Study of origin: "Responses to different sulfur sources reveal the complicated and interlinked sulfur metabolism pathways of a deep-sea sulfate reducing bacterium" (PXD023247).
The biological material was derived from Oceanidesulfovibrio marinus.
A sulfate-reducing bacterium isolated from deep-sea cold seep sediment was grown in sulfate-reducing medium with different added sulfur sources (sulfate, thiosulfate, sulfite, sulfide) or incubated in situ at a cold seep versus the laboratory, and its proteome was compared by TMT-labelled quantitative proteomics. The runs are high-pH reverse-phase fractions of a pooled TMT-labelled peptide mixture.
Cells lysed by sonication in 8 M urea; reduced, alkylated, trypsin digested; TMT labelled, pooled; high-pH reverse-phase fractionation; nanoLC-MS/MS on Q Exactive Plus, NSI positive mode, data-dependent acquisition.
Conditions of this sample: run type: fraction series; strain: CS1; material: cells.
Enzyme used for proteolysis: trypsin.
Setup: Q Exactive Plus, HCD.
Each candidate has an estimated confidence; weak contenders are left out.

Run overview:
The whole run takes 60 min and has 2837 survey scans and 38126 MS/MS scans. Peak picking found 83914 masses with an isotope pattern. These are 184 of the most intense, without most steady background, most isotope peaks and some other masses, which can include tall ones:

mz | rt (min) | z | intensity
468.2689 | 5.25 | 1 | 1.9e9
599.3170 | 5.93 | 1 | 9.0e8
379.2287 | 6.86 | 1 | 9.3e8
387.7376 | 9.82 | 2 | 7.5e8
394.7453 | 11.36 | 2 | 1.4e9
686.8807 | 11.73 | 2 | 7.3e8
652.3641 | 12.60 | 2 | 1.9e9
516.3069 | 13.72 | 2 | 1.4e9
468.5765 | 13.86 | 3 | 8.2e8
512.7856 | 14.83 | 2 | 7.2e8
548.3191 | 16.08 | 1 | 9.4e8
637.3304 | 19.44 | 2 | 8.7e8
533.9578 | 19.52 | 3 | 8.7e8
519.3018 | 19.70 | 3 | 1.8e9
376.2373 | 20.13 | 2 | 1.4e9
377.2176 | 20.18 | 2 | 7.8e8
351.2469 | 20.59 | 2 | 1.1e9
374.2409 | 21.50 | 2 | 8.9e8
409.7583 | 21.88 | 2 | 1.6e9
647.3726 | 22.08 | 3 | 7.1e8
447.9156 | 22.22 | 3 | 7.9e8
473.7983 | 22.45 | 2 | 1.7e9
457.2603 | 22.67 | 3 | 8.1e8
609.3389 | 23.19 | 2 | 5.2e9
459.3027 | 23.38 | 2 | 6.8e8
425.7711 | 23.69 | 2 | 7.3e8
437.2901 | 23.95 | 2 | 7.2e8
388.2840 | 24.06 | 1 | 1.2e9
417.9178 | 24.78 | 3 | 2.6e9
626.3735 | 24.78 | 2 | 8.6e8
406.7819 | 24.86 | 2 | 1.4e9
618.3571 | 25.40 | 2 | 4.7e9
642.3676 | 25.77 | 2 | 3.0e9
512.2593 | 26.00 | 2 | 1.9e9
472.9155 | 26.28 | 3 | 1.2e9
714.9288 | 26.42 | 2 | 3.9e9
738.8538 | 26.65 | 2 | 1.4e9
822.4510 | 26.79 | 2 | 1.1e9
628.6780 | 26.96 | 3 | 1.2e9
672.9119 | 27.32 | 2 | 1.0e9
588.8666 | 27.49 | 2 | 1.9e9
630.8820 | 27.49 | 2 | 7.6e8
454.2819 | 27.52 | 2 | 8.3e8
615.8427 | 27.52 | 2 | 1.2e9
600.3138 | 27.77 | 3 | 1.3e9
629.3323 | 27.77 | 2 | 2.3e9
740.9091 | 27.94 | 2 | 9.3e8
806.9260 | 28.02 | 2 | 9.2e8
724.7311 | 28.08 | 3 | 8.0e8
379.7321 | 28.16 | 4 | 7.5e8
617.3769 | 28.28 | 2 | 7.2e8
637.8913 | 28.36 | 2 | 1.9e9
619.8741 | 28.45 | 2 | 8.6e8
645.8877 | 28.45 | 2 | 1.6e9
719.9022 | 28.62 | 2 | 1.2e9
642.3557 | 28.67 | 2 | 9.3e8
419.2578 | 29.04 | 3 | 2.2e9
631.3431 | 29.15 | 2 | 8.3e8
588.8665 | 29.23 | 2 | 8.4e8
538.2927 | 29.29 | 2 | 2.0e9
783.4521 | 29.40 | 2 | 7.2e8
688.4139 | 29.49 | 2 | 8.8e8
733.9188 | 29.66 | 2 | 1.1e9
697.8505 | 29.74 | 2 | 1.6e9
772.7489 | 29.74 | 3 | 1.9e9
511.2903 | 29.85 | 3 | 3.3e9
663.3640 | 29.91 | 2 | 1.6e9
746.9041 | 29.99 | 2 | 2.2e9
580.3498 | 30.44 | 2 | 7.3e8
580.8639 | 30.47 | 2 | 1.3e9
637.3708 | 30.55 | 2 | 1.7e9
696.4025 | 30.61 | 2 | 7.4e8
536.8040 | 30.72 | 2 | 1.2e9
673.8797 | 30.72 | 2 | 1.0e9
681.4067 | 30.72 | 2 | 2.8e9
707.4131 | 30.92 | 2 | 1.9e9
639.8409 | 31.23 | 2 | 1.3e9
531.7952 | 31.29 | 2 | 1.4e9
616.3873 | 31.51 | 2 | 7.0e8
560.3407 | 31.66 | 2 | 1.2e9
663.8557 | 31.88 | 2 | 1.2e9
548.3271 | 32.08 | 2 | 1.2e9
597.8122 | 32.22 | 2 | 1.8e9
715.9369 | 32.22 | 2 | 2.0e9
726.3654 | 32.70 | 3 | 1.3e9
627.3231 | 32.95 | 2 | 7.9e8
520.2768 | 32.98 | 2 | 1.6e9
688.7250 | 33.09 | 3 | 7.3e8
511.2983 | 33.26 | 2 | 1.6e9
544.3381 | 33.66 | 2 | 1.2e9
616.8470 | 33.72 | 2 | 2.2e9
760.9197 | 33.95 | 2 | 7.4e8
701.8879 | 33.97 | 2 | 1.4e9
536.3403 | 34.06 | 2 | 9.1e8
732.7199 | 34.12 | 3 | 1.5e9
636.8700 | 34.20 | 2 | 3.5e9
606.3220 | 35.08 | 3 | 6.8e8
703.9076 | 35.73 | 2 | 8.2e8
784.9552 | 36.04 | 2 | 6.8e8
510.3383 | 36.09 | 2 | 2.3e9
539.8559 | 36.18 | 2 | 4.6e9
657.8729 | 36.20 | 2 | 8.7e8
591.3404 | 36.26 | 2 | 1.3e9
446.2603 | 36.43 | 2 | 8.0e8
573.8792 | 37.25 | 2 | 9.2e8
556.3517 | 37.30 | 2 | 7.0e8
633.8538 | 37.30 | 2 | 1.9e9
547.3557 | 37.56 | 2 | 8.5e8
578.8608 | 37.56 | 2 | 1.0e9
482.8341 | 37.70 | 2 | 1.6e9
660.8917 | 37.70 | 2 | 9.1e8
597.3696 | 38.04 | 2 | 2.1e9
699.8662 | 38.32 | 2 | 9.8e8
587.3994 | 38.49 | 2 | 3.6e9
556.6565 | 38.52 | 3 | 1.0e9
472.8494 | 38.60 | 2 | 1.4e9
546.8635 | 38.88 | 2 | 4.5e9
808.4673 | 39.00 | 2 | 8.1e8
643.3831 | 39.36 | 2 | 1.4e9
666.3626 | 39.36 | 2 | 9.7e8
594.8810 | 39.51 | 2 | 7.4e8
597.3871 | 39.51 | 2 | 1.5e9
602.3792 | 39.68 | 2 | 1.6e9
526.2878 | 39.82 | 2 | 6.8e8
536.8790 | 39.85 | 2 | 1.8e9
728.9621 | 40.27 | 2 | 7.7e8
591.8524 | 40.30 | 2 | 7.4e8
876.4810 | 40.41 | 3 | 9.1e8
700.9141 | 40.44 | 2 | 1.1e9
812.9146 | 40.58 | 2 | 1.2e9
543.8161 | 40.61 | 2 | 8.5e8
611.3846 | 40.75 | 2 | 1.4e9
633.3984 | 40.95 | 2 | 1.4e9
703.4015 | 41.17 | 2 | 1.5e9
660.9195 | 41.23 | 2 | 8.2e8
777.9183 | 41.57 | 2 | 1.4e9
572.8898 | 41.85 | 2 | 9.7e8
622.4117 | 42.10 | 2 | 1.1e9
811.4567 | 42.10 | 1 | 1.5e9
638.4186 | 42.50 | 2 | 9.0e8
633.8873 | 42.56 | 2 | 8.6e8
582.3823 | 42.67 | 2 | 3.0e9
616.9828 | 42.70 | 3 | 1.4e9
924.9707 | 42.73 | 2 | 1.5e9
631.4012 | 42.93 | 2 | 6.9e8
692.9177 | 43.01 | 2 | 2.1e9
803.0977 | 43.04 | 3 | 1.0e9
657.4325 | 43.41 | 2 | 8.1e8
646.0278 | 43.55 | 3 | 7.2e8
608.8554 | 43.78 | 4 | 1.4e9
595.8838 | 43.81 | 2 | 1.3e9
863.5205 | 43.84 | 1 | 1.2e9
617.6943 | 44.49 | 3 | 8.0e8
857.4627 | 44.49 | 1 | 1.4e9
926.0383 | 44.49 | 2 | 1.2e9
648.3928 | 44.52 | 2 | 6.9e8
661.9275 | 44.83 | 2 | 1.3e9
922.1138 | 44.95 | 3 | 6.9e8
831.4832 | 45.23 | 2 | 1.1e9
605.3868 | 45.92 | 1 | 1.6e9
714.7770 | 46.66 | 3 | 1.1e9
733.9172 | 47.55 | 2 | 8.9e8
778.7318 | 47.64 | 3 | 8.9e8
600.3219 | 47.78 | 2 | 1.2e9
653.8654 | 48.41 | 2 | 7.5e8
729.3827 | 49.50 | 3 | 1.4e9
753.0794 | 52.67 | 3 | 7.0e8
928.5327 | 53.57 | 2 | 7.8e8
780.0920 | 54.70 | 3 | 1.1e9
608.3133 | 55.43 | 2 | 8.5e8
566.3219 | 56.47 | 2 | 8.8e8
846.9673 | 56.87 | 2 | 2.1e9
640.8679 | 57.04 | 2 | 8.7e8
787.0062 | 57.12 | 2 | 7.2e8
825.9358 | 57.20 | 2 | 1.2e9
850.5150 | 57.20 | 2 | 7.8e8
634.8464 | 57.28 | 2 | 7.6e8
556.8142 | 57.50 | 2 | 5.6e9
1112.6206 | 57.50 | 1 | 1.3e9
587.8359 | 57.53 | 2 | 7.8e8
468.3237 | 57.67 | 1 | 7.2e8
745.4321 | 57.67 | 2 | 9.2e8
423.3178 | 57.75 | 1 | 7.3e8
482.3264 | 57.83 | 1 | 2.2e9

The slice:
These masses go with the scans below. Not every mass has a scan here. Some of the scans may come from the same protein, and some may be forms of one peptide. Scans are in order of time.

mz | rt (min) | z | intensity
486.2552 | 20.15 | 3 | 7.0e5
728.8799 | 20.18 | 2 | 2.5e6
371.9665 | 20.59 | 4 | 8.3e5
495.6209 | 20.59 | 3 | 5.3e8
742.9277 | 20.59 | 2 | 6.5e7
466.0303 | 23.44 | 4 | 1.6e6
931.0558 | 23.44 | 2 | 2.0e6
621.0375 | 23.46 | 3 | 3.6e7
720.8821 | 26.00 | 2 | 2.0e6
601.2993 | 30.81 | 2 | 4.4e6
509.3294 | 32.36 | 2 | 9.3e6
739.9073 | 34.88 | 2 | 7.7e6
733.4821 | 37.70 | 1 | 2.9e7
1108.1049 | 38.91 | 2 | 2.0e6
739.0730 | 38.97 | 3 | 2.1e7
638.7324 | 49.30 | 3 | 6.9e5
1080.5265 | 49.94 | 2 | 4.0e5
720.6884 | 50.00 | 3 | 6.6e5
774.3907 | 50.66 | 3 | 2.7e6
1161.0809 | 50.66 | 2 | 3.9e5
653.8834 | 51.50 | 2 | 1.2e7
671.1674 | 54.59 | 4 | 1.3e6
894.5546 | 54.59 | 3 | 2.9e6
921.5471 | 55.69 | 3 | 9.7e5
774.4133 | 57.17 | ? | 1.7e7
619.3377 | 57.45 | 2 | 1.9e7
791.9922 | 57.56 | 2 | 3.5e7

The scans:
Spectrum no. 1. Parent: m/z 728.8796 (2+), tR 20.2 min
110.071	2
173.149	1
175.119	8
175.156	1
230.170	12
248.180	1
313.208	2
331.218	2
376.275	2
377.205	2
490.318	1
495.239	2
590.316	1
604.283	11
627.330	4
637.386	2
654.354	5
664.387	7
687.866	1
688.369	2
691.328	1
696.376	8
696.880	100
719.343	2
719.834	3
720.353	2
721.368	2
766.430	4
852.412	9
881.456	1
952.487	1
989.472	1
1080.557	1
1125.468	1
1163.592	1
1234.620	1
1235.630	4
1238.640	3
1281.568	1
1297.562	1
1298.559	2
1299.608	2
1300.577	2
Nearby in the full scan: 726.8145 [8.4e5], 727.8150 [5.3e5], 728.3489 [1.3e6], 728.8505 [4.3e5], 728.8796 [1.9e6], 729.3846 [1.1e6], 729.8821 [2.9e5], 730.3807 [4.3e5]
Annotation: 376.28 -> y1 +K(+229.16), 490.32 -> y2 +N, 637.39 -> y3 +F, 766.43 -> y4 +E, 881.46 -> y5 +N(+0.98), 952.49 -> y6 +A, 1080.56 -> y7 +Q, 377.21 -> b1 +(+229.16)-M(+15.99), 691.33 -> b4 +QAN(+0.98), 627.33 -> b4-CH4SO, 696.88 -> p-CH4SO++, 230.17 -> tag ion
Peptide matches:
1. (+229.16)-M(+15.99)QAN(+0.98)EFNK(+229.16): 90%
Protein: Large ribosomal subunit protein uL29 (rpmC, A0A6P1ZGC1)

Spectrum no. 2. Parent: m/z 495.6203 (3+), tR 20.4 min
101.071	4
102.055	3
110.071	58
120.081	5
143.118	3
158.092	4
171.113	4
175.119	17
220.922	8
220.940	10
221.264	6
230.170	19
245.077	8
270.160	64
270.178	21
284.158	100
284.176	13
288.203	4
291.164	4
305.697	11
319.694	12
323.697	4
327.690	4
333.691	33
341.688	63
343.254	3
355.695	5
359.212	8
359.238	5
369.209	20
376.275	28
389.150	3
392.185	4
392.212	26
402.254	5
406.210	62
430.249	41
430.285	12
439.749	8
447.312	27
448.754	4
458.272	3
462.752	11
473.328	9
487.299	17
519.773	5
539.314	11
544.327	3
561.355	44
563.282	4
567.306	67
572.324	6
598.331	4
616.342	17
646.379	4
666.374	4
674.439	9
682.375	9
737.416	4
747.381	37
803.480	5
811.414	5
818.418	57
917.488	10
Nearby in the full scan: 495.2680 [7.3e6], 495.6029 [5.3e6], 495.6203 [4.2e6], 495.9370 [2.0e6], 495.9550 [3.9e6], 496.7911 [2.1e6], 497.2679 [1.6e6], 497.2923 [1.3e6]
Annotation: 376.28 -> y1 +K(+229.16), 447.31 -> y2 +A, 561.36 -> y3 +N, 674.44 -> y4 +L, 803.48 -> y5 +E, 343.25 -> b1 +(+229.16)-L, 430.29 -> b2 +S, 284.18 -> b3++ +H, 682.38 -> b4 +D, 341.69 -> b4++, 811.41 -> b5 +E, 406.21 -> b5++, 462.75 -> b6++ +L, 519.77 -> b7++ +N, 544.33 -> y3-NH3, 102.06 -> imm. E, 110.07 -> imm. H, 230.17 -> tag ion
Peptide matches:
1. (+229.16)-LSHDELNAK(+229.16): 99%
Protein: Large ribosomal subunit protein uL29 (rpmC, A0A6P1ZGC1)
Probable second peptide in the scan: (+229.16)-EAHVAMEQALR (3+), giving 175.12 -> y1, 288.20 -> y2, 359.24 -> y3, 430.25 -> b2, 487.30 -> y4, 567.31 -> b3, 616.34 -> y5, 666.37 -> b4, 737.42 -> b5, 747.38 -> y6, 818.42 -> y7, 917.49 -> y8

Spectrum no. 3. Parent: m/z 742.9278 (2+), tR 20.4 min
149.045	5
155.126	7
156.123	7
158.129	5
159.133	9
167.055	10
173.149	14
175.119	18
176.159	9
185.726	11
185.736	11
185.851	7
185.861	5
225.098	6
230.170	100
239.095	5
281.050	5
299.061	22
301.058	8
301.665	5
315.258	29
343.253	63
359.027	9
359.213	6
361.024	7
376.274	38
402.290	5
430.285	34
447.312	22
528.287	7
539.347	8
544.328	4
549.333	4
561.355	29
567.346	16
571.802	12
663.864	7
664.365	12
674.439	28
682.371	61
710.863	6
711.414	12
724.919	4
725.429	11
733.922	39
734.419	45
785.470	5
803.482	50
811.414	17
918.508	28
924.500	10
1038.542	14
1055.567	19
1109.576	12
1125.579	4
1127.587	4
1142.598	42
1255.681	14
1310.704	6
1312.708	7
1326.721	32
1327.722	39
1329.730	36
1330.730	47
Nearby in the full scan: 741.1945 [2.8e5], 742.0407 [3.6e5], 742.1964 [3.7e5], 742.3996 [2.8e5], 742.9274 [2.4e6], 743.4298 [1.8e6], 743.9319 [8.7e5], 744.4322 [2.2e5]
The same neutral mass as scan 2, at another charge and at about the same time. The peaks in common include that scan's b2, b4, b5, y1, y2, y3, y4 and y5.
Annotation: 376.27 -> y1 +K(+229.16), 447.31 -> y2 +A, 561.36 -> y3 +N, 674.44 -> y4 +L, 803.48 -> y5 +E, 918.51 -> y6 +D, 1055.57 -> y7 +H, 528.29 -> y7++, 1142.60 -> y8 +S, 571.80 -> y8++, 343.25 -> b1 +(+229.16)-L, 430.29 -> b2 +S, 567.35 -> b3 +H, 682.37 -> b4 +D, 811.41 -> b5 +E, 924.50 -> b6 +L, 1038.54 -> b7 +N, 1109.58 -> b8 +A, 544.33 -> y3-NH3, 785.47 -> y5-H2O, 1125.58 -> y8-NH3, 549.33 -> b3-H2O, 664.37 -> b4-H2O, 315.26 -> a1, 402.29 -> a2, 539.35 -> a3, 733.92 -> p-H2O++, 734.42 -> p-NH3++, 225.10 -> int(SH), 230.17 -> tag ion
Peptide matches:
1. (+229.16)-LSHDELNAK(+229.16): 99%
Protein: Large ribosomal subunit protein uL29 (rpmC, A0A6P1ZGC1)

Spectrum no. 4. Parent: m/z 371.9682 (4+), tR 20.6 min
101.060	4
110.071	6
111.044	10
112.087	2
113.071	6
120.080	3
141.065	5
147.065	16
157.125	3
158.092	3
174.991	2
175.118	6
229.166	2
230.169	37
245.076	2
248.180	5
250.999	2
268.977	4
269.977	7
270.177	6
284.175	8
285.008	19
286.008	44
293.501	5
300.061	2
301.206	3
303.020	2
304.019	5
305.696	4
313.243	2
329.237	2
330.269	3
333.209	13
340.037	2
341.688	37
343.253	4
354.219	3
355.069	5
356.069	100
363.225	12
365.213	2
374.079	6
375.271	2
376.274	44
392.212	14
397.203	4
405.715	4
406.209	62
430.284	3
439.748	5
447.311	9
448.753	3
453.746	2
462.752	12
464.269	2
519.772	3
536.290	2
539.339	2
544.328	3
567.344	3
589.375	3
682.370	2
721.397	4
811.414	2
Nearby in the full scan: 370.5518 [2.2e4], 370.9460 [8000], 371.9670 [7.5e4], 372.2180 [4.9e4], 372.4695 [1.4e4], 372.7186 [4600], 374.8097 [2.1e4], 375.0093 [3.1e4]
Same neutral mass as scan 3, at another charge and at about the same time. Recurring here: scan 3's b1, b2, b3, b4, b5, y1 and y2.
Annotation: 376.27 -> y1 +K(+229.16), 447.31 -> y2 +A, 343.25 -> b1 +(+229.16)-L, 430.28 -> b2 +S, 567.34 -> b3 +H, 284.18 -> b3++, 682.37 -> b4 +D, 341.69 -> b4++, 811.41 -> b5 +E, 406.21 -> b5++, 462.75 -> b6++ +L, 519.77 -> b7++ +N, 544.33 -> y3-NH3, 397.20 -> b5-H2O++, 453.75 -> b6-H2O++, 110.07 -> imm. H, 230.17 -> tag ion
Peptide matches:
1. (+229.16)-LSHDELNAK(+229.16): 99%
Protein: Large ribosomal subunit protein uL29 (rpmC, A0A6P1ZGC1)

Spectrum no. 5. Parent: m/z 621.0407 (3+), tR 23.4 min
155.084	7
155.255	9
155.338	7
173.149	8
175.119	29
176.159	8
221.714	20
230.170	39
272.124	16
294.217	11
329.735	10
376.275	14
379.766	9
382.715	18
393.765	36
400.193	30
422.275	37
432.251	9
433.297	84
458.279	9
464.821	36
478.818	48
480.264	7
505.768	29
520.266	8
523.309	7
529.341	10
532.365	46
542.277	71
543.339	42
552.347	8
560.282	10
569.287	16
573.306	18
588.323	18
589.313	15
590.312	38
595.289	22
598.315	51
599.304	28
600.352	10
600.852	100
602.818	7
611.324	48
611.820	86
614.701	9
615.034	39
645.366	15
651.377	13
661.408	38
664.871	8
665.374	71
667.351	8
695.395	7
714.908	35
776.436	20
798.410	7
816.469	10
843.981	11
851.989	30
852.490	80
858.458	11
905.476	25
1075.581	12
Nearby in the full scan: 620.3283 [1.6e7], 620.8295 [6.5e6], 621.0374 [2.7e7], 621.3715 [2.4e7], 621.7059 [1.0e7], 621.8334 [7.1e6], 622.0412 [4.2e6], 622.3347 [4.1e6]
Annotation: 376.28 -> y1 +K(+229.16), 433.30 -> y2 +G, 532.37 -> y3 +V, 661.41 -> y4 +E, 776.44 -> y5 +D, 905.48 -> y6 +E, 1075.58 -> y8 +GI, 294.22 -> b1++ +(+229.16)-K(+229.16), 329.74 -> b2++ +A, 393.77 -> b3++ +Q, 422.28 -> b4++ +G, 478.82 -> b5++ +I, 543.34 -> b6++ +E, 600.85 -> b7++ +D, 665.37 -> b8++ +E, 714.91 -> b9++ +V, 615.03 -> p-H2O+++, 230.17 -> tag ion
Peptide matches:
1. (+229.16)-K(+229.16)AQGIEDEVGK(+229.16): 99%
Protein: Carboxymuconolactone decarboxylase (DQK91_16445, A0A6P1ZD54)

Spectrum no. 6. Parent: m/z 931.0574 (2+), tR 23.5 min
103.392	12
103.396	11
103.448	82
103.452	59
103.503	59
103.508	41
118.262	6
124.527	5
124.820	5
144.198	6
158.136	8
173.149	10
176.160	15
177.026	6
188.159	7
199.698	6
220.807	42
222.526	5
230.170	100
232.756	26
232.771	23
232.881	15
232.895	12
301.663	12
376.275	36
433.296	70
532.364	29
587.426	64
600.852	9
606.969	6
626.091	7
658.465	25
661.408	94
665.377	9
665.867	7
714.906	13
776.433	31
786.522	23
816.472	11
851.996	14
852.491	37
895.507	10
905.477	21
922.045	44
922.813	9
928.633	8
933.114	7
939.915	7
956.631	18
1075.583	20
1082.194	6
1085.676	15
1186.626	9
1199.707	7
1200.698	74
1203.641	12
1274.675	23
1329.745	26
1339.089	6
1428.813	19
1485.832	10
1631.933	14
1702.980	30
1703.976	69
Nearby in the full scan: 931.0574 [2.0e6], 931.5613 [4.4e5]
Same neutral mass as scan 5, in a different charge state and at about the same time. Recurring here: scan 5's b9++, y1, y2, y3, y4, y5, y6 and y8.
Annotation: 376.28 -> y1 +K(+229.16), 433.30 -> y2 +G, 532.36 -> y3 +V, 661.41 -> y4 +E, 776.43 -> y5 +D, 905.48 -> y6 +E, 1075.58 -> y8 +GI, 1203.64 -> y9 +Q, 1274.68 -> y10 +A, 587.43 -> b1 +(+229.16)-K(+229.16), 658.47 -> b2 +A, 786.52 -> b3 +Q, 956.63 -> b5 +GI, 1085.68 -> b6 +E, 1200.70 -> b7 +D, 600.85 -> b7++, 1329.75 -> b8 +E, 665.38 -> b8++, 1428.81 -> b9 +V, 714.91 -> b9++, 1485.83 -> b10 +G, 1186.63 -> y9-NH3, 928.63 -> a5, 922.05 -> p-H2O++, 230.17 -> tag ion
Peptide matches:
1. (+229.16)-K(+229.16)AQGIEDEVGK(+229.16): 99%
Protein: Carboxymuconolactone decarboxylase (DQK91_16445, A0A6P1ZD54)

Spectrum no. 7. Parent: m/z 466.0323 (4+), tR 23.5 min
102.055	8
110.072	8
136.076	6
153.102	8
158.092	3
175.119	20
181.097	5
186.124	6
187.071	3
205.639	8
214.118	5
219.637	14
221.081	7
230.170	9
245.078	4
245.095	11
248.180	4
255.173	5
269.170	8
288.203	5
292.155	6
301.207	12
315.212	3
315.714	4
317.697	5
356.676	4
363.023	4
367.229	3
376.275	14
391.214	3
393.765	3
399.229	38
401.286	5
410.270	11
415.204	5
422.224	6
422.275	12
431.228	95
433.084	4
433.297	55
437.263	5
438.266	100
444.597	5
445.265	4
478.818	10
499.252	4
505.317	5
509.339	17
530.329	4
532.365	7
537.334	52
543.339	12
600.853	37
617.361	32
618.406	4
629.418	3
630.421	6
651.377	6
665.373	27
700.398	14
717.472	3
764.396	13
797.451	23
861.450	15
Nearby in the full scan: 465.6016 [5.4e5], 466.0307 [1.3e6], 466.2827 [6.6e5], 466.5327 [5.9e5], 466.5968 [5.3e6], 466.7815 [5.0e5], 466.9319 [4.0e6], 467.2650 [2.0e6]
Same neutral mass as scan 6, in a different charge state and at about the same time. The peaks in common include that scan's b7++, b8++, y1, y2 and y3.
Annotation: 376.28 -> y1 +K(+229.16), 433.30 -> y2 +G, 532.37 -> y3 +V, 393.77 -> b3++ +(+229.16)-K(+229.16)AQ, 422.28 -> b4++ +G, 478.82 -> b5++ +I, 543.34 -> b6++ +E, 600.85 -> b7++ +D, 665.37 -> b8++ +E, 102.06 -> imm. E, 230.17 -> tag ion
Peptide matches:
1. (+229.16)-K(+229.16)AQGIEDEVGK(+229.16): 98%
Protein: Carboxymuconolactone decarboxylase (DQK91_16445, A0A6P1ZD54)
Probable second peptide in the scan: (+229.16)-AHVPM(+15.99)SEILR (3+), giving 175.12 -> y1, 288.20 -> y2, 401.29 -> y3, 438.27 -> b2, 530.33 -> y4, 537.33 -> b3, 617.36 -> y5, 764.40 -> y6, 861.45 -> y7

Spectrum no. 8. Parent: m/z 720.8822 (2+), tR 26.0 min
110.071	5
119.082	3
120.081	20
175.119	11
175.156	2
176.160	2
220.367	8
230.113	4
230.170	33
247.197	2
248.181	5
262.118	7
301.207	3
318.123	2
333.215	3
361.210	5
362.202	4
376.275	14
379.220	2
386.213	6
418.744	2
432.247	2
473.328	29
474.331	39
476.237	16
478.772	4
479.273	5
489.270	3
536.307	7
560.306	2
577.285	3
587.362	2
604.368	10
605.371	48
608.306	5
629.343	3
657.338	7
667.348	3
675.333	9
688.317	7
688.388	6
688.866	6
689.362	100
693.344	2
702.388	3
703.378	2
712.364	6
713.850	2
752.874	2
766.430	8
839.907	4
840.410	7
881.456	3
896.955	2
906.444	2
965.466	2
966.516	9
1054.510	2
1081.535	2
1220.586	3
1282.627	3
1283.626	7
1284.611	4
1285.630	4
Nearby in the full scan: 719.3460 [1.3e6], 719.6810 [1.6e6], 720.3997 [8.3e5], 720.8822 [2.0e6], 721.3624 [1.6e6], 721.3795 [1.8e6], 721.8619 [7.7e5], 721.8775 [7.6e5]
Compared with scan 1, this peptide measures about 15.99 Da lighter. The peaks in common include that scan's y1, y4 and y5. Shifted by that mass: scan 1's b1 to 361.21, b4 to 675.33.
Annotation: 376.28 -> y1 +K(+229.16), 766.43 -> y4 +EFN, 881.46 -> y5 +N(+0.98), 361.21 -> b1 +(+229.16)-M, 489.27 -> b2 +Q, 560.31 -> b3 +A, 675.33 -> b4 +N(+0.98), 333.22 -> a1, 712.36 -> p-NH3++, 120.08 -> imm. F, 230.17 -> tag ion
Peptide matches:
1. (+229.16)-MQAN(+0.98)EFNK(+229.16): 65%
Protein: Large ribosomal subunit protein uL29 (rpmC, A0A6P1ZGC1), if the peptide is right

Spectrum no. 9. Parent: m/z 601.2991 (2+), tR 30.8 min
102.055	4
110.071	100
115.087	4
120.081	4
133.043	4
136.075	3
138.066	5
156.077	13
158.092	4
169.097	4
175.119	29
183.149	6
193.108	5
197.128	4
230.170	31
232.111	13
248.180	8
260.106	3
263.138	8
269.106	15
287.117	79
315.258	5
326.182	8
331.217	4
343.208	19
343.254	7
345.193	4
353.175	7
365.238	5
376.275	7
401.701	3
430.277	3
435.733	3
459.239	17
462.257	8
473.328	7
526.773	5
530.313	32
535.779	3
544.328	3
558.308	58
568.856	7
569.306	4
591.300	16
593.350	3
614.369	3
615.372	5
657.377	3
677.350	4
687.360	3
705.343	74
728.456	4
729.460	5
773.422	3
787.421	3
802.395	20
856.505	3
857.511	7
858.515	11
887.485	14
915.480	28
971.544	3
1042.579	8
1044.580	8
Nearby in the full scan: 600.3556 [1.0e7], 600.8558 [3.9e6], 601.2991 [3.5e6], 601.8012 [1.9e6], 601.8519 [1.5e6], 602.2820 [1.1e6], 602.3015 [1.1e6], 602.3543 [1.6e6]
Annotation: 287.12 -> y2 +HM, 331.22 -> b1 +(+229.16)-T, 462.26 -> b2 +M, 591.30 -> b3 +E, 705.34 -> b4 +N, 802.40 -> b5 +P, 915.48 -> b6 +I, 526.77 -> b7++ +H, 269.11 -> y2-H2O, 677.35 -> a4, 887.49 -> a6, 102.06 -> imm. E, 110.07 -> imm. H, 230.17 -> tag ion
Peptide matches:
1. (+229.16)-TMENPIHM: 99%
Protein: TRAP transporter substrate-binding protein (E8L03_15755, A0ABX6NI76)

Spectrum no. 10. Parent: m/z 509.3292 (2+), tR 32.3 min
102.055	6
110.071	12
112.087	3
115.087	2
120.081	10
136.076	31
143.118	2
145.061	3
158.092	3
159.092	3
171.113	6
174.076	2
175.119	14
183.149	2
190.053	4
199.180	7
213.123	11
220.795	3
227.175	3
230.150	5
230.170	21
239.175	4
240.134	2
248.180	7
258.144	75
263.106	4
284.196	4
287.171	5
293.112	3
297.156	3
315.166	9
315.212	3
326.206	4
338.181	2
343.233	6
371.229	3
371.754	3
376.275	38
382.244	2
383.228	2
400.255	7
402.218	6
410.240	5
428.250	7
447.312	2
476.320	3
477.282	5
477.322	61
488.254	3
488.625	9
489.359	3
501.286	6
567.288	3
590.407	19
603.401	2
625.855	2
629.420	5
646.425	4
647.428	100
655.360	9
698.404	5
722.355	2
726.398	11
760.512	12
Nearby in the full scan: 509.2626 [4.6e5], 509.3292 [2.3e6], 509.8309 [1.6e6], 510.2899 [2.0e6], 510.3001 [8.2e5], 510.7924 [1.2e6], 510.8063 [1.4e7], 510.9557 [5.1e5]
Annotation: 376.28 -> y1 +K(+229.16), 477.32 -> y2 +T, 590.41 -> y3 +L, 647.43 -> y4 +G, 760.51 -> y5 +I, 145.06 -> b2 +SG, 258.14 -> b3 +L, 371.23 -> b4 +I, 428.25 -> b5 +G, 629.42 -> y4-H2O, 315.21 -> y4-H2O++, 371.75 -> y5-H2O++, 240.13 -> b3-H2O, 410.24 -> b5-H2O, 230.15 -> a3, 343.23 -> a4, 400.26 -> a5, 143.12 -> int(GL-CO), 171.11 -> int(GL), 199.18 -> int(LI-CO), 227.18 -> int(LI), 284.20 -> int(GLI), 230.17 -> tag ion
Peptide matches:
1. SGLIGLTK(+229.16): 99%
Protein: 3-oxoacyl-[acyl-carrier-protein] reductase (fabG, A0ABX6NDE0)

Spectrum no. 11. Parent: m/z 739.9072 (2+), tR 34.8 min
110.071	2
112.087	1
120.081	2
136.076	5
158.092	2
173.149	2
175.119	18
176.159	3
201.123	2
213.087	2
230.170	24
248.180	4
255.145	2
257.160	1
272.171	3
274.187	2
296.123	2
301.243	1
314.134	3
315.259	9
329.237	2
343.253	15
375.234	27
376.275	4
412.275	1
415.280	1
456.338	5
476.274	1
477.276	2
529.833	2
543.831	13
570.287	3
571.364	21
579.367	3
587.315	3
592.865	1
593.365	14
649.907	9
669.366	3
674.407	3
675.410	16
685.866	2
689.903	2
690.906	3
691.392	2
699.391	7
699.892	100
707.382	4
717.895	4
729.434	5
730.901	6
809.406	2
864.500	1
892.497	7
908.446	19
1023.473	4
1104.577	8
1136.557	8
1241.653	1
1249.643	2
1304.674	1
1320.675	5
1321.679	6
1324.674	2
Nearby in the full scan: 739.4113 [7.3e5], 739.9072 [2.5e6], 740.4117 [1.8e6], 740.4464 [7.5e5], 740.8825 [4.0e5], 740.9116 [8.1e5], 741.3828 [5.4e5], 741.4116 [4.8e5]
Annotation: 175.12 -> y1 +R, 274.19 -> y2 +V, 375.23 -> y3 +T, 587.32 -> y5 +PD, 908.45 -> y8 +GTY, 1023.47 -> y9 +D, 1136.56 -> y10 +L, 343.25 -> b1 +(+229.16)-I, 456.34 -> b2 +L, 571.36 -> b3 +D, 729.43 -> b5 +GT, 892.50 -> b6 +Y, 1104.58 -> b8 +PD, 158.09 -> y1-NH3, 257.16 -> y2-NH3, 570.29 -> y5-NH3, 315.26 -> a1, 864.50 -> a6, 730.90 -> p-H2O++, 296.12 -> int(PDT-H2O), 314.13 -> int(PDT), 112.09 -> imm. R-NH3, 136.08 -> imm. Y, 230.17 -> tag ion
Peptide matches:
1. (+229.16)-ILDGTYPDTVR: 99%
Protein: ABC transporter substrate-binding protein (E8L03_02155, A0ABX6NB33)

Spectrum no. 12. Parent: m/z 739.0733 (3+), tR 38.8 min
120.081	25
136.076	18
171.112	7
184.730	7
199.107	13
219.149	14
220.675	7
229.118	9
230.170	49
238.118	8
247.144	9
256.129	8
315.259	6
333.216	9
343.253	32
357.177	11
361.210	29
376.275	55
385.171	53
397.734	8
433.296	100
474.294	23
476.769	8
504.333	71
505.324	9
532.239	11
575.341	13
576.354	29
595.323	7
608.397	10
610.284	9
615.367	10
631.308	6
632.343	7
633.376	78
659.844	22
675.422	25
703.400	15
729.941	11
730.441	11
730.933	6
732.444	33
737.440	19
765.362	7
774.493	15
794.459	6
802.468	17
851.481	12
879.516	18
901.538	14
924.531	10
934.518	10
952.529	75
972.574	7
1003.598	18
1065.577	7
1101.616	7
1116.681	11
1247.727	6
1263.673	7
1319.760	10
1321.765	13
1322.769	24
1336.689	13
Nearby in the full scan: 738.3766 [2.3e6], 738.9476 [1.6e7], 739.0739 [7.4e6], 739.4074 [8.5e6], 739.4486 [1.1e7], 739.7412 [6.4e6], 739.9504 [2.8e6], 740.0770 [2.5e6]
Annotation: 376.28 -> y1 +K(+229.16), 433.30 -> y2 +G, 504.33 -> y3 +A, 633.38 -> y4 +E, 732.44 -> y5 +V, 879.52 -> y6 +F, 1065.58 -> y8 +GE, 1263.67 -> y10 +PT, 632.34 -> y10++, 343.25 -> b1 +(+229.16)-L, 608.40 -> b4 +PPA, 737.44 -> b5 +E, 794.46 -> b6 +G, 851.48 -> b7 +G, 952.53 -> b8 +T, 1336.69 -> b12, 615.37 -> y4-H2O, 934.52 -> b8-H2O, 315.26 -> a1, 924.53 -> a8, 171.11 -> int(TP-CO), 199.11 -> int(TP), 219.15 -> int(FV-CO), 229.12 -> int(VE), 238.12 -> int(GTP-H2O), 247.14 -> int(FV), 256.13 -> int(GTP), 357.18 -> int(GTPT), 385.17 -> int(PTGE), 532.24 -> int(PTGEF), 631.31 -> int(PTGEFV), 120.08 -> imm. F, 230.17 -> tag ion
Peptide matches:
1. (+229.16)-LPPAEGGTPTGEFVEAGK(+229.16): 99%
Protein: ABC transporter substrate-binding protein (E8L03_02155, A0ABX6NB33)
Probable second peptide in the scan: (+229.16)-MLTQVVAEK(+229.16) (2+), giving 474.29 -> b2, 575.34 -> b3, 576.35 -> y3, 675.42 -> y4, 703.40 -> b4, 774.49 -> y5, 802.47 -> b5, 901.54 -> b6, 972.57 -> b7, 1003.60 -> y7, 1101.62 -> b8, 1116.68 -> y8

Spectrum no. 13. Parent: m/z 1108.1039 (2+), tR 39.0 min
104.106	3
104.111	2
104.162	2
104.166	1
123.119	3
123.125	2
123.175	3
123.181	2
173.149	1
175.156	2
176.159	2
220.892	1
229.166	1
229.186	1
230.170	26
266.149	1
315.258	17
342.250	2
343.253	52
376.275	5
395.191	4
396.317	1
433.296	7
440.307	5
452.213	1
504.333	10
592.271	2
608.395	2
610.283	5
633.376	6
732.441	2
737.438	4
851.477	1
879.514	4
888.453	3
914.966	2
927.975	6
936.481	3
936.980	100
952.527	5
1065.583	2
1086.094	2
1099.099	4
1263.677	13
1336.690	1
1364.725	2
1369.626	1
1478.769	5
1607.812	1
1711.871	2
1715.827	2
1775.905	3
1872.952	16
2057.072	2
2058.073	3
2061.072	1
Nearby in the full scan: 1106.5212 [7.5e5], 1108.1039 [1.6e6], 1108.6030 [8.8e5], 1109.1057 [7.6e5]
Same neutral mass as scan 12, in a different charge state and at about the same time. Shared peaks include scan 12's y1, y2, y3, y4, y5, y6, y8 and y10.
Annotation: 376.28 -> y1 +K(+229.16), 433.30 -> y2 +G, 504.33 -> y3 +A, 633.38 -> y4 +E, 732.44 -> y5 +V, 879.51 -> y6 +F, 1065.58 -> y8 +GE, 1263.68 -> y10 +PT, 1364.73 -> y11 +T, 1478.77 -> y13 +GG, 1607.81 -> y14 +E, 1775.91 -> y16 +PA, 888.45 -> y16++, 1872.95 -> y17 +P, 936.98 -> y17++, 343.25 -> b1 +(+229.16)-L, 440.31 -> b2 +P, 608.40 -> b4 +PA, 737.44 -> b5 +E, 851.48 -> b7 +GG, 952.53 -> b8 +T, 1336.69 -> b12, 1711.87 -> b15 +FVE, 927.98 -> y17-H2O++, 315.26 -> a1, 1099.10 -> p-H2O++, 266.15 -> int(PPA), 395.19 -> int(PPAE), 452.21 -> int(PPAEG), 230.17 -> tag ion
Peptide matches:
1. (+229.16)-LPPAEGGTPTGEFVEAGK(+229.16): 99%
Protein: ABC transporter substrate-binding protein (E8L03_02155, A0ABX6NB33)

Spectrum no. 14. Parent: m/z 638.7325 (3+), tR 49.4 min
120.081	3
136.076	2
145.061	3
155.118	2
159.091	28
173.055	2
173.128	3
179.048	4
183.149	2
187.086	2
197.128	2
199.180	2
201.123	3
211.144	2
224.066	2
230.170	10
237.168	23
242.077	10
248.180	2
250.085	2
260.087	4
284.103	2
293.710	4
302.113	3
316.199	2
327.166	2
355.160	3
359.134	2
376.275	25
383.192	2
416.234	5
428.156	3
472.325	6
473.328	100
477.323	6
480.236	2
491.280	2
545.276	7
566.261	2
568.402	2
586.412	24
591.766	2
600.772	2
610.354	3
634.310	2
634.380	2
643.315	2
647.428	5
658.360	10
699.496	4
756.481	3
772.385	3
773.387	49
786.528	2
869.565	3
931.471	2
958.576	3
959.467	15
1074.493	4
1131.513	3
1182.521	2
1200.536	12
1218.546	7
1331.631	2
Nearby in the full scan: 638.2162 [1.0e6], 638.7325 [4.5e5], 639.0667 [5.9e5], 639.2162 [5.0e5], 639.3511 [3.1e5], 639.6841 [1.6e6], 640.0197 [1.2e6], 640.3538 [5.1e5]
Annotation: 376.28 -> y1 +K(+229.16), 477.32 -> y2 +T, 647.43 -> y4 +GI, 756.48 -> b5, 869.57 -> b6 +L, 230.17 -> tag ion
Peptide matches:
1. (+229.16)-VQLSVLVNNAGITK(+229.16): 85%
Protein: 3-oxoacyl-[acyl-carrier-protein] reductase (fabG, A0ABX6NDE0)

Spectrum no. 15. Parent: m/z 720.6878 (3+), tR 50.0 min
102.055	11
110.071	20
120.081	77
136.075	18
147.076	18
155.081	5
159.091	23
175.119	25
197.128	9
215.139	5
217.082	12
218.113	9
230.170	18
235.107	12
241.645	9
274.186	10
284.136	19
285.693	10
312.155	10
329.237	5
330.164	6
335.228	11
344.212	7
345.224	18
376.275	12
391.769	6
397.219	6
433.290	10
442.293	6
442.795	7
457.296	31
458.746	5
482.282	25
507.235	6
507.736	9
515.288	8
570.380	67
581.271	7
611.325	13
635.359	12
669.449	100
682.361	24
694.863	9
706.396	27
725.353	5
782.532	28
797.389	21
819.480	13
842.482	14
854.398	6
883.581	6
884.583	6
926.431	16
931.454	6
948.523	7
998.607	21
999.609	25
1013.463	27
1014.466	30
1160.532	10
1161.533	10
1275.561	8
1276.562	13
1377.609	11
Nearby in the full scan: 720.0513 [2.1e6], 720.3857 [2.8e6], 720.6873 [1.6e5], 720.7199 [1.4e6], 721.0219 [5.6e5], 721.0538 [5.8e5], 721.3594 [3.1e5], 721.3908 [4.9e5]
Annotation: 147.08 -> y1 +Q, 284.14 -> y2 +H, 397.22 -> y3 +L, 725.35 -> y6 +DNV, 854.40 -> y7 +E, 635.36 -> b3 +(+229.16)-YLE, 706.40 -> b4 +A, 819.48 -> b5 +L, 948.52 -> b6 +E, 102.06 -> imm. E, 110.07 -> imm. H, 136.08 -> imm. Y, 159.09 -> imm. W, 230.17 -> tag ion
Peptide matches:
1. (+229.16)-YLEALEN(+0.98)GWEDNVLHQ: 85%
Protein: ABC transporter substrate-binding protein (E8L03_02155, A0ABX6NB33)

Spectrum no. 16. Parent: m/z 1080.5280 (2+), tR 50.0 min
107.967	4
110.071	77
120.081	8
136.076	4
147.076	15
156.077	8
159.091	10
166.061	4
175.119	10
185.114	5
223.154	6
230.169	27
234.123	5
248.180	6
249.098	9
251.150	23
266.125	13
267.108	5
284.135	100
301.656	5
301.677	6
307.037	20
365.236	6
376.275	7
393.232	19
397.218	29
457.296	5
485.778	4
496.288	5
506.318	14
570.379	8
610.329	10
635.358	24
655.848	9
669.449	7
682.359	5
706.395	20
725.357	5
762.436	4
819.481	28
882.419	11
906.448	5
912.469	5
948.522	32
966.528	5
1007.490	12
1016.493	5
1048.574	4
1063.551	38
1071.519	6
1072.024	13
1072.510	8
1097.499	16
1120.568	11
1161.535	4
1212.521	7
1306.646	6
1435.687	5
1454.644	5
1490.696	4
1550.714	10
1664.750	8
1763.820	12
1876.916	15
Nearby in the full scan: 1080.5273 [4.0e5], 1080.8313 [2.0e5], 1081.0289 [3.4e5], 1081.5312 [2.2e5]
Same neutral mass as scan 15, at another charge and at about the same time. Shared peaks include that scan's b3, b4, b5, b6, y1, y2, y3 and y6.
Annotation: 147.08 -> y1 +Q, 284.14 -> y2 +H, 397.22 -> y3 +L, 496.29 -> y4 +V, 610.33 -> y5 +N, 725.36 -> y6 +D, 1097.50 -> y9 +GWE, 1212.52 -> y10 +N(+0.98), 1454.64 -> y12 +LE, 393.23 -> b1 +(+229.16)-Y, 506.32 -> b2 +L, 635.36 -> b3 +E, 706.40 -> b4 +A, 819.48 -> b5 +L, 948.52 -> b6 +E, 1063.55 -> b7 +N(+0.98), 1120.57 -> b8 +G, 1306.65 -> b9 +W, 1435.69 -> b10 +E, 1550.71 -> b11 +D, 1664.75 -> b12 +N, 1763.82 -> b13 +V, 1876.92 -> b14 +L, 1007.49 -> b15++ +H, 266.13 -> y2-H2O, 267.11 -> y2-NH3, 365.24 -> a1, 1071.52 -> p-H2O++, 223.15 -> int(LH-CO), 251.15 -> int(LH), 110.07 -> imm. H, 136.08 -> imm. Y, 159.09 -> imm. W, 230.17 -> tag ion, 1072.02 -> p-H2O++ 13C
Peptide matches:
1. (+229.16)-YLEALEN(+0.98)GWEDNVLHQ: 99%
Protein: ABC transporter substrate-binding protein (E8L03_02155, A0ABX6NB33)

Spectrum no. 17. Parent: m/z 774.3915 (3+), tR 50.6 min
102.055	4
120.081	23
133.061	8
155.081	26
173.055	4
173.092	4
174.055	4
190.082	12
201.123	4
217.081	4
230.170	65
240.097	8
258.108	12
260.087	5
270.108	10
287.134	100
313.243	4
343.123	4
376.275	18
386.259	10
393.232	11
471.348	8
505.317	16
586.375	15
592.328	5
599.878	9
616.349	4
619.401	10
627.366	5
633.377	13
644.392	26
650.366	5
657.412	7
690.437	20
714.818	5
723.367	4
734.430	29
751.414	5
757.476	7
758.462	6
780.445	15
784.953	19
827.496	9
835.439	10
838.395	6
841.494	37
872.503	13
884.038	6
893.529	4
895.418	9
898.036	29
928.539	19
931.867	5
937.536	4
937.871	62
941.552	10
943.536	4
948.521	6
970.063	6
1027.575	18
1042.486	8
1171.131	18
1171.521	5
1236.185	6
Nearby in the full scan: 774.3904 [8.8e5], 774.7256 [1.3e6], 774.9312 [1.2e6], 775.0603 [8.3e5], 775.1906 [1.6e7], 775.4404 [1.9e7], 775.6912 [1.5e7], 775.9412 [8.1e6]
Annotation: 376.28 -> y1 +K(+229.16), 505.32 -> y2 +E, 633.38 -> y3 +Q, 780.45 -> y4 +F, 893.53 -> y5 +L, 592.33 -> b3 +(+229.16)-AQY, 723.37 -> b4 +M, 838.40 -> b5 +D, 895.42 -> b6 +G, 1042.49 -> b7 +F, 1171.52 -> b8 +E, 616.35 -> y3-NH3, 102.06 -> imm. E, 120.08 -> imm. F, 230.17 -> tag ion
Peptide matches:
1. (+229.16)-AQYMDGFEQELFQEK(+229.16): 99%
Protein: ABC transporter substrate-binding protein (E8L03_02155, A0ABX6NB33)

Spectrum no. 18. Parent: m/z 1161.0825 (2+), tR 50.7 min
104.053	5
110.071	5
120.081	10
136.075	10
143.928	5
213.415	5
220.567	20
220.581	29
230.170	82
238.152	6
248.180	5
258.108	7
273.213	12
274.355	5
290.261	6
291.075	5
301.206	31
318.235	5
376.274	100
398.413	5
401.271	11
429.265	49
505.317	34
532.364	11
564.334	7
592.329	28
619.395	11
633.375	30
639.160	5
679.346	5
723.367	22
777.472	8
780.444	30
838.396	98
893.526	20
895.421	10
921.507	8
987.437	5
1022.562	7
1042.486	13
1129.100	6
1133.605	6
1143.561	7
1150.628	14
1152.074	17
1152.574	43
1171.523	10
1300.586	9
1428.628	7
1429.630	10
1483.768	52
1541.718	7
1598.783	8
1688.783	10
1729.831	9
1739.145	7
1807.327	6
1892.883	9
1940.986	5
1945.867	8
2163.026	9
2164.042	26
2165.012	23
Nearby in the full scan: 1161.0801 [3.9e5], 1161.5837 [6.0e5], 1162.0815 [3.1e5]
The same neutral mass as scan 17, in a different charge state and at about the same time. Shared peaks include scan 17's b6, b7, b8, y1, y2, y3, y4 and y5.
Annotation: 376.27 -> y1 +K(+229.16), 505.32 -> y2 +E, 633.38 -> y3 +Q, 780.44 -> y4 +F, 893.53 -> y5 +L, 1022.56 -> y6 +E, 1150.63 -> y7 +Q, 1483.77 -> y10 +GFE, 1598.78 -> y11 +D, 1729.83 -> y12 +M, 1892.88 -> y13 +Y, 301.21 -> b1 +(+229.16)-A, 429.27 -> b2 +Q, 592.33 -> b3 +Y, 723.37 -> b4 +M, 838.40 -> b5 +D, 895.42 -> b6 +G, 1042.49 -> b7 +F, 1171.52 -> b8 +E, 1428.63 -> b10 +QE, 1541.72 -> b11 +L, 1688.78 -> b12 +F, 1945.87 -> b14 +QE, 1133.61 -> y7-NH3, 273.21 -> a1, 401.27 -> a2, 564.33 -> a3, 1152.07 -> p-H2O++, 1152.57 -> p-NH3++, 258.11 -> int(EQ), 104.05 -> imm. M, 120.08 -> imm. F, 136.08 -> imm. Y, 230.17 -> tag ion, 1429.63 -> b10 13C
Peptide matches:
1. (+229.16)-AQYMDGFEQELFQEK(+229.16): 99%
Protein: ABC transporter substrate-binding protein (E8L03_02155, A0ABX6NB33)

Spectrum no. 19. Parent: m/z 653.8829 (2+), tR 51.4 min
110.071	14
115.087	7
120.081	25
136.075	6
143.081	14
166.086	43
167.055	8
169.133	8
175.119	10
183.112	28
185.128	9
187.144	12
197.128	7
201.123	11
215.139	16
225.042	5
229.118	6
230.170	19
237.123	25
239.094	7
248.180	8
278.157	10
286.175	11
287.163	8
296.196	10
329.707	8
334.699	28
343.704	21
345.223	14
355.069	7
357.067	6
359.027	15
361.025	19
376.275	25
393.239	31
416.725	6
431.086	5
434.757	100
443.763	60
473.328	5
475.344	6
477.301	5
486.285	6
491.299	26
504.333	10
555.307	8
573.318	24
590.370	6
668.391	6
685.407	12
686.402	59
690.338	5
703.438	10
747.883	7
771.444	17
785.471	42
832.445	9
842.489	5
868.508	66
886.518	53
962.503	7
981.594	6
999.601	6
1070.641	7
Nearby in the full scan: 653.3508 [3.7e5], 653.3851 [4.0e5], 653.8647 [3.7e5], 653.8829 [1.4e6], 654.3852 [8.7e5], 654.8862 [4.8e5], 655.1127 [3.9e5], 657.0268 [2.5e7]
Annotation: 166.09 -> y1 +F, 237.12 -> y2 +A, 486.29 -> b2 +(+229.16)-QQ, 573.32 -> b3 +S, 686.40 -> b4 +I, 785.47 -> b5 +V, 886.52 -> b6 +T, 999.60 -> b7 +I, 1070.64 -> b8 +A, 555.31 -> b3-H2O, 668.39 -> b4-H2O, 868.51 -> b6-H2O, 981.59 -> b7-H2O, 286.18 -> int(TIA), 120.08 -> imm. F, 230.17 -> tag ion
Peptide matches:
1. (+229.16)-QQSIVTIAAF: 99%
Protein: Carboxymuconolactone decarboxylase (DQK91_16445, A0A6P1ZD54)

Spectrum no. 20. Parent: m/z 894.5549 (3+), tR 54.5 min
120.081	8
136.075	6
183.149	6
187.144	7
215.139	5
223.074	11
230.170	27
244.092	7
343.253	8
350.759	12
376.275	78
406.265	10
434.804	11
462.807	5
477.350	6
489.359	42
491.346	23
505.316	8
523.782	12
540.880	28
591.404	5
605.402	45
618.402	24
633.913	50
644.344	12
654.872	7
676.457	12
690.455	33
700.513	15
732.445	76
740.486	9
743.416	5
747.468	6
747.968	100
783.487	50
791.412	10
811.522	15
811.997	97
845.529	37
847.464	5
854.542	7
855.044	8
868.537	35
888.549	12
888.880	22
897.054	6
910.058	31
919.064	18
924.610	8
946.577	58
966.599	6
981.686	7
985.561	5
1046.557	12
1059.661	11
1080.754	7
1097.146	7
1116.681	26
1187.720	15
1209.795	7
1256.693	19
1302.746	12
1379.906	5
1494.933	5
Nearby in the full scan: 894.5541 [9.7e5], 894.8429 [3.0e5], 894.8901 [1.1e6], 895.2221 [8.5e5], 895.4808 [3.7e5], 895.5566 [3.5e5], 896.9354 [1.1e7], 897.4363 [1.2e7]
Annotation: 376.28 -> y1 +K(+229.16), 489.36 -> y2 +I, 618.40 -> y3 +E, 732.45 -> y4 +N, 845.53 -> y5 +I, 946.58 -> y6 +T, 1059.66 -> y7 +L, 1116.68 -> y8 +G, 1187.72 -> y9 +A, 1302.75 -> y10 +D, 343.25 -> b1 +(+229.16)-L, 700.51 -> b2 +K(+229.16), 350.76 -> b2++, 434.80 -> b4++ +PA, 981.69 -> b5 +L, 491.35 -> b5++, 1080.75 -> b6 +V, 540.88 -> b6++, 1209.80 -> b7 +E, 605.40 -> b7++, 633.91 -> b8++ +G, 1379.91 -> b9 +L, 690.46 -> b9++, 1494.93 -> b10 +D, 747.97 -> b10++, 783.49 -> b11++ +A, 812.00 -> b12++ +G, 868.54 -> b13++ +L, 919.06 -> b14++ +T, 1097.15 -> b17++ +INE, 910.06 -> b14-H2O++, 966.60 -> b15-H2O++, 888.55 -> p-H2O+++, 888.88 -> p-NH3+++, 187.14 -> int(LT-CO), 215.14 -> int(LT), 244.09 -> int(NE), 230.17 -> tag ion
Peptide matches:
1. (+229.16)-LK(+229.16)PALVEGLDAGLTINEIK(+229.16): 99%
Protein: Carboxymuconolactone decarboxylase (DQK91_16445, A0A6P1ZD54)

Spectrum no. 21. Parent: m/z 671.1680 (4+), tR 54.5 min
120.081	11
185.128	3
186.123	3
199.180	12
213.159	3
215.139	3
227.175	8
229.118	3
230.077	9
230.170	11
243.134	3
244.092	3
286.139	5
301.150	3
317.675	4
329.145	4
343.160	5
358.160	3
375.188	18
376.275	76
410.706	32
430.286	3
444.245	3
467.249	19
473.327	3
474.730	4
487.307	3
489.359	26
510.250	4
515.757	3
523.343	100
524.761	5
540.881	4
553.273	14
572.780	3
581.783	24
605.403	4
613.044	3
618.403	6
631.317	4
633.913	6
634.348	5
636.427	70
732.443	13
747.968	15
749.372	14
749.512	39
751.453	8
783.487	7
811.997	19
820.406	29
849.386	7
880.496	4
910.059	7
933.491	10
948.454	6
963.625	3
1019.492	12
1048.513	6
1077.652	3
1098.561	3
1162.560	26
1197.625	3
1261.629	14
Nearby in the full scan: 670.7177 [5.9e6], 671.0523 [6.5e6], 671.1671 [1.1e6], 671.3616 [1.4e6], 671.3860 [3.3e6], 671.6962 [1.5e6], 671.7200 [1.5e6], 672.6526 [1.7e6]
Same neutral mass as scan 20, in a different charge state and at about the same time. The peaks in common include that scan's b8++, b10++, b11++, b12++, y1, y2, y3 and y4.
Annotation: 376.28 -> y1 +K(+229.16), 489.36 -> y2 +I, 618.40 -> y3 +E, 732.44 -> y4 +N, 540.88 -> b6++, 605.40 -> b7++ +E, 633.91 -> b8++ +G, 747.97 -> b10++ +LD, 783.49 -> b11++ +A, 812.00 -> b12++ +G, 910.06 -> b14-H2O++, 244.09 -> int(DAG), 286.14 -> int(VEG), 230.17 -> tag ion
Peptide matches:
1. (+229.16)-LK(+229.16)PALVEGLDAGLTINEIK(+229.16): 99%
Protein: Carboxymuconolactone decarboxylase (DQK91_16445, A0A6P1ZD54)
Probable second peptide in the scan: (+229.16)-SLGM(+15.99)DALDGGVILFK(+229.16) (3+), giving 430.29 -> b2, 487.31 -> b3, 523.34 -> y2, 634.35 -> b4, 636.43 -> y3, 749.37 -> b5, 749.51 -> y4, 820.41 -> b6, 933.49 -> b7, 1048.51 -> b8, 1077.65 -> y8, 1162.56 -> b10, 1261.63 -> b11

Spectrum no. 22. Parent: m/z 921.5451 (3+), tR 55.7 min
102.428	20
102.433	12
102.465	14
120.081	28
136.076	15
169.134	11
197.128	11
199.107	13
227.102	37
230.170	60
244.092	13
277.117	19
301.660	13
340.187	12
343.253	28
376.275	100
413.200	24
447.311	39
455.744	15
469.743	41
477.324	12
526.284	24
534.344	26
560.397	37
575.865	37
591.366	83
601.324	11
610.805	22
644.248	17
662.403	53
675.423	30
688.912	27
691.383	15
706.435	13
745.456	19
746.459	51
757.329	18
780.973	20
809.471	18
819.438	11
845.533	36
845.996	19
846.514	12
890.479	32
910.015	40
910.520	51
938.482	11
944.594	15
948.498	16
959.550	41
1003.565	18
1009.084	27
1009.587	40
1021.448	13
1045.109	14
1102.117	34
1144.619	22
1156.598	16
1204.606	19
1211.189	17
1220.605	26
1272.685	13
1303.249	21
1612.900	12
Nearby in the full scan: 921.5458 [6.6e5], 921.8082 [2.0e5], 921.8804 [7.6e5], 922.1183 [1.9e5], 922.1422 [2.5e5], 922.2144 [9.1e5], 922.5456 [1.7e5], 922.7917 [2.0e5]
Annotation: 376.28 -> y1 +K(+229.16), 447.31 -> y2 +A, 560.40 -> y3 +I, 675.42 -> y4 +D, 746.46 -> y5 +A, 845.53 -> y6 +V, 944.59 -> y7 +V, 1612.90 -> y13, 343.25 -> b1 +(+229.16)-L, 706.44 -> b4 +TYV, 575.87 -> b6++ +SK(+229.16), 688.91 -> b8++ +PE, 745.46 -> b9++ +L, 780.97 -> b10++ +A, 910.02 -> b12++ +EE, 959.55 -> b13++ +V, 1009.08 -> b14++ +V, 1102.12 -> b16++ +AD, 340.19 -> int(PEL), 136.08 -> imm. Y, 230.17 -> tag ion, 910.52 -> b12++ 13C, 1009.59 -> b14++ 13C
Peptide matches:
1. (+229.16)-LTYVSK(+229.16)PELAEEVVADIAK(+229.16): 99%
Protein: 3-oxoacyl-[acyl-carrier-protein] reductase (fabG, A0ABX6NDE0)

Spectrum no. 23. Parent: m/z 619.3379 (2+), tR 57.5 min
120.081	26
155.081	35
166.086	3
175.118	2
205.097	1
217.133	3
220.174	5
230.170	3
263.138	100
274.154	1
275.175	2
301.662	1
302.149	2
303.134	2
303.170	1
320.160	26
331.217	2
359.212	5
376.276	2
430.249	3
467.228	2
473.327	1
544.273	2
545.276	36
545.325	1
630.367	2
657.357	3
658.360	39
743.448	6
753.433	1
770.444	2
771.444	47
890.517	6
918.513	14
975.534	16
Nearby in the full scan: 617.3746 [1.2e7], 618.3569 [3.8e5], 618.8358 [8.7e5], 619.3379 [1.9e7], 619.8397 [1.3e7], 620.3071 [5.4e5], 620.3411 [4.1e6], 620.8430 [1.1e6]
Annotation: 166.09 -> y1 +F, 263.14 -> y2 +P, 320.16 -> y3 +G, 467.23 -> y4 +F, 359.21 -> b1 +(+229.16)-E, 430.25 -> b2 +A, 545.28 -> b3 +D, 658.36 -> b4 +L, 771.44 -> b5 +L, 918.51 -> b6 +F, 975.53 -> b7 +G, 302.15 -> y3-H2O, 753.43 -> b5-H2O, 331.22 -> a1, 630.37 -> a4, 743.45 -> a5, 890.52 -> a6, 155.08 -> int(GP), 205.10 -> int(FG), 120.08 -> imm. F, 230.17 -> tag ion
Peptide matches:
1. (+229.16)-EADLLFGPF: 99%
Protein: ABC transporter substrate-binding protein (E8L03_02155, A0ABX6NB33)

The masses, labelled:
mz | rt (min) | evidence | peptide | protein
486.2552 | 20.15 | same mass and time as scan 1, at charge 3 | (+229.16)-M(+15.99)QAN(+0.98)EFNK(+229.16) | rpmC
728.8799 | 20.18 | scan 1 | (+229.16)-M(+15.99)QAN(+0.98)EFNK(+229.16) | rpmC
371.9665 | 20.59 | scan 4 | (+229.16)-LSHDELNAK(+229.16) | rpmC
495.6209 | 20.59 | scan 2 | (+229.16)-LSHDELNAK(+229.16) | rpmC
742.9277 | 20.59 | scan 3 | (+229.16)-LSHDELNAK(+229.16) | rpmC
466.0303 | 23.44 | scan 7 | (+229.16)-K(+229.16)AQGIEDEVGK(+229.16) | Carboxymuconolactone decarboxylase (A0A6P1ZD54)
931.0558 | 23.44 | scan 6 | (+229.16)-K(+229.16)AQGIEDEVGK(+229.16) | Carboxymuconolactone decarboxylase (A0A6P1ZD54)
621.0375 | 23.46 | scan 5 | (+229.16)-K(+229.16)AQGIEDEVGK(+229.16) | Carboxymuconolactone decarboxylase (A0A6P1ZD54)
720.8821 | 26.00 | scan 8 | (+229.16)-MQAN(+0.98)EFNK(+229.16) (uncertain) | rpmC, if the peptide is right
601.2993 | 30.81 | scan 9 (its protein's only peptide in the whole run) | (+229.16)-TMENPIHM | TRAP transporter substrate-binding protein (A0ABX6NI76) (rests on one peptide)
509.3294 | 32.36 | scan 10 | SGLIGLTK(+229.16) | fabG
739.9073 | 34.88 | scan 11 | (+229.16)-ILDGTYPDTVR | ABC transporter substrate-binding protein (A0ABX6NB33)
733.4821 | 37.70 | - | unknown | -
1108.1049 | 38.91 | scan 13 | (+229.16)-LPPAEGGTPTGEFVEAGK(+229.16) | ABC transporter substrate-binding protein (A0ABX6NB33)
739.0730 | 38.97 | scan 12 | (+229.16)-LPPAEGGTPTGEFVEAGK(+229.16) | ABC transporter substrate-binding protein (A0ABX6NB33)
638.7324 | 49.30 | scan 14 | (+229.16)-VQLSVLVNNAGITK(+229.16) | fabG
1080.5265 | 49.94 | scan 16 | (+229.16)-YLEALEN(+0.98)GWEDNVLHQ | ABC transporter substrate-binding protein (A0ABX6NB33)
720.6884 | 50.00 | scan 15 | (+229.16)-YLEALEN(+0.98)GWEDNVLHQ | ABC transporter substrate-binding protein (A0ABX6NB33)
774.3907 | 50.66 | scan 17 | (+229.16)-AQYMDGFEQELFQEK(+229.16) | ABC transporter substrate-binding protein (A0ABX6NB33)
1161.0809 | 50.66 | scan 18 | (+229.16)-AQYMDGFEQELFQEK(+229.16) | ABC transporter substrate-binding protein (A0ABX6NB33)
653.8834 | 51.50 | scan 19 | (+229.16)-QQSIVTIAAF | Carboxymuconolactone decarboxylase (A0A6P1ZD54)
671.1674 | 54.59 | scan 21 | (+229.16)-LK(+229.16)PALVEGLDAGLTINEIK(+229.16) | Carboxymuconolactone decarboxylase (A0A6P1ZD54)
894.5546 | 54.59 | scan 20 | (+229.16)-LK(+229.16)PALVEGLDAGLTINEIK(+229.16) | Carboxymuconolactone decarboxylase (A0A6P1ZD54)
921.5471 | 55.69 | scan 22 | (+229.16)-LTYVSK(+229.16)PELAEEVVADIAK(+229.16) | fabG
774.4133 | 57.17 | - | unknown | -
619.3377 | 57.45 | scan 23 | (+229.16)-EADLLFGPF | ABC transporter substrate-binding protein (A0ABX6NB33)
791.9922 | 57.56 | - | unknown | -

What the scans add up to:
- Scans 1, 2, 3 and 4: 2 peptides of Large ribosomal subunit protein uL29 (rpmC, A0A6P1ZGC1). These scans cover residues 1-17 of its 64 residues. Scan 8 may belong here too.
- Scans 5, 6, 7, 19, 20 and 21: 3 peptides of Carboxymuconolactone decarboxylase (DQK91_16445, A0A6P1ZD54). These scans cover residues 38-47, 56-74 and 104-114 of its 244 residues.
- Scans 10, 14 and 22: 3 peptides of 3-oxoacyl-[acyl-carrier-protein] reductase (fabG, A0ABX6NDE0). These scans cover residues 34-52, 82-95 and 160-167 of its 247 residues.
- Scans 11, 12, 13, 15, 16, 17, 18 and 23: 5 peptides of ABC transporter substrate-binding protein (E8L03_02155, A0ABX6NB33). These scans cover residues 52-69, 166-174, 266-280, 333-343 and 438-453 of its 453 residues.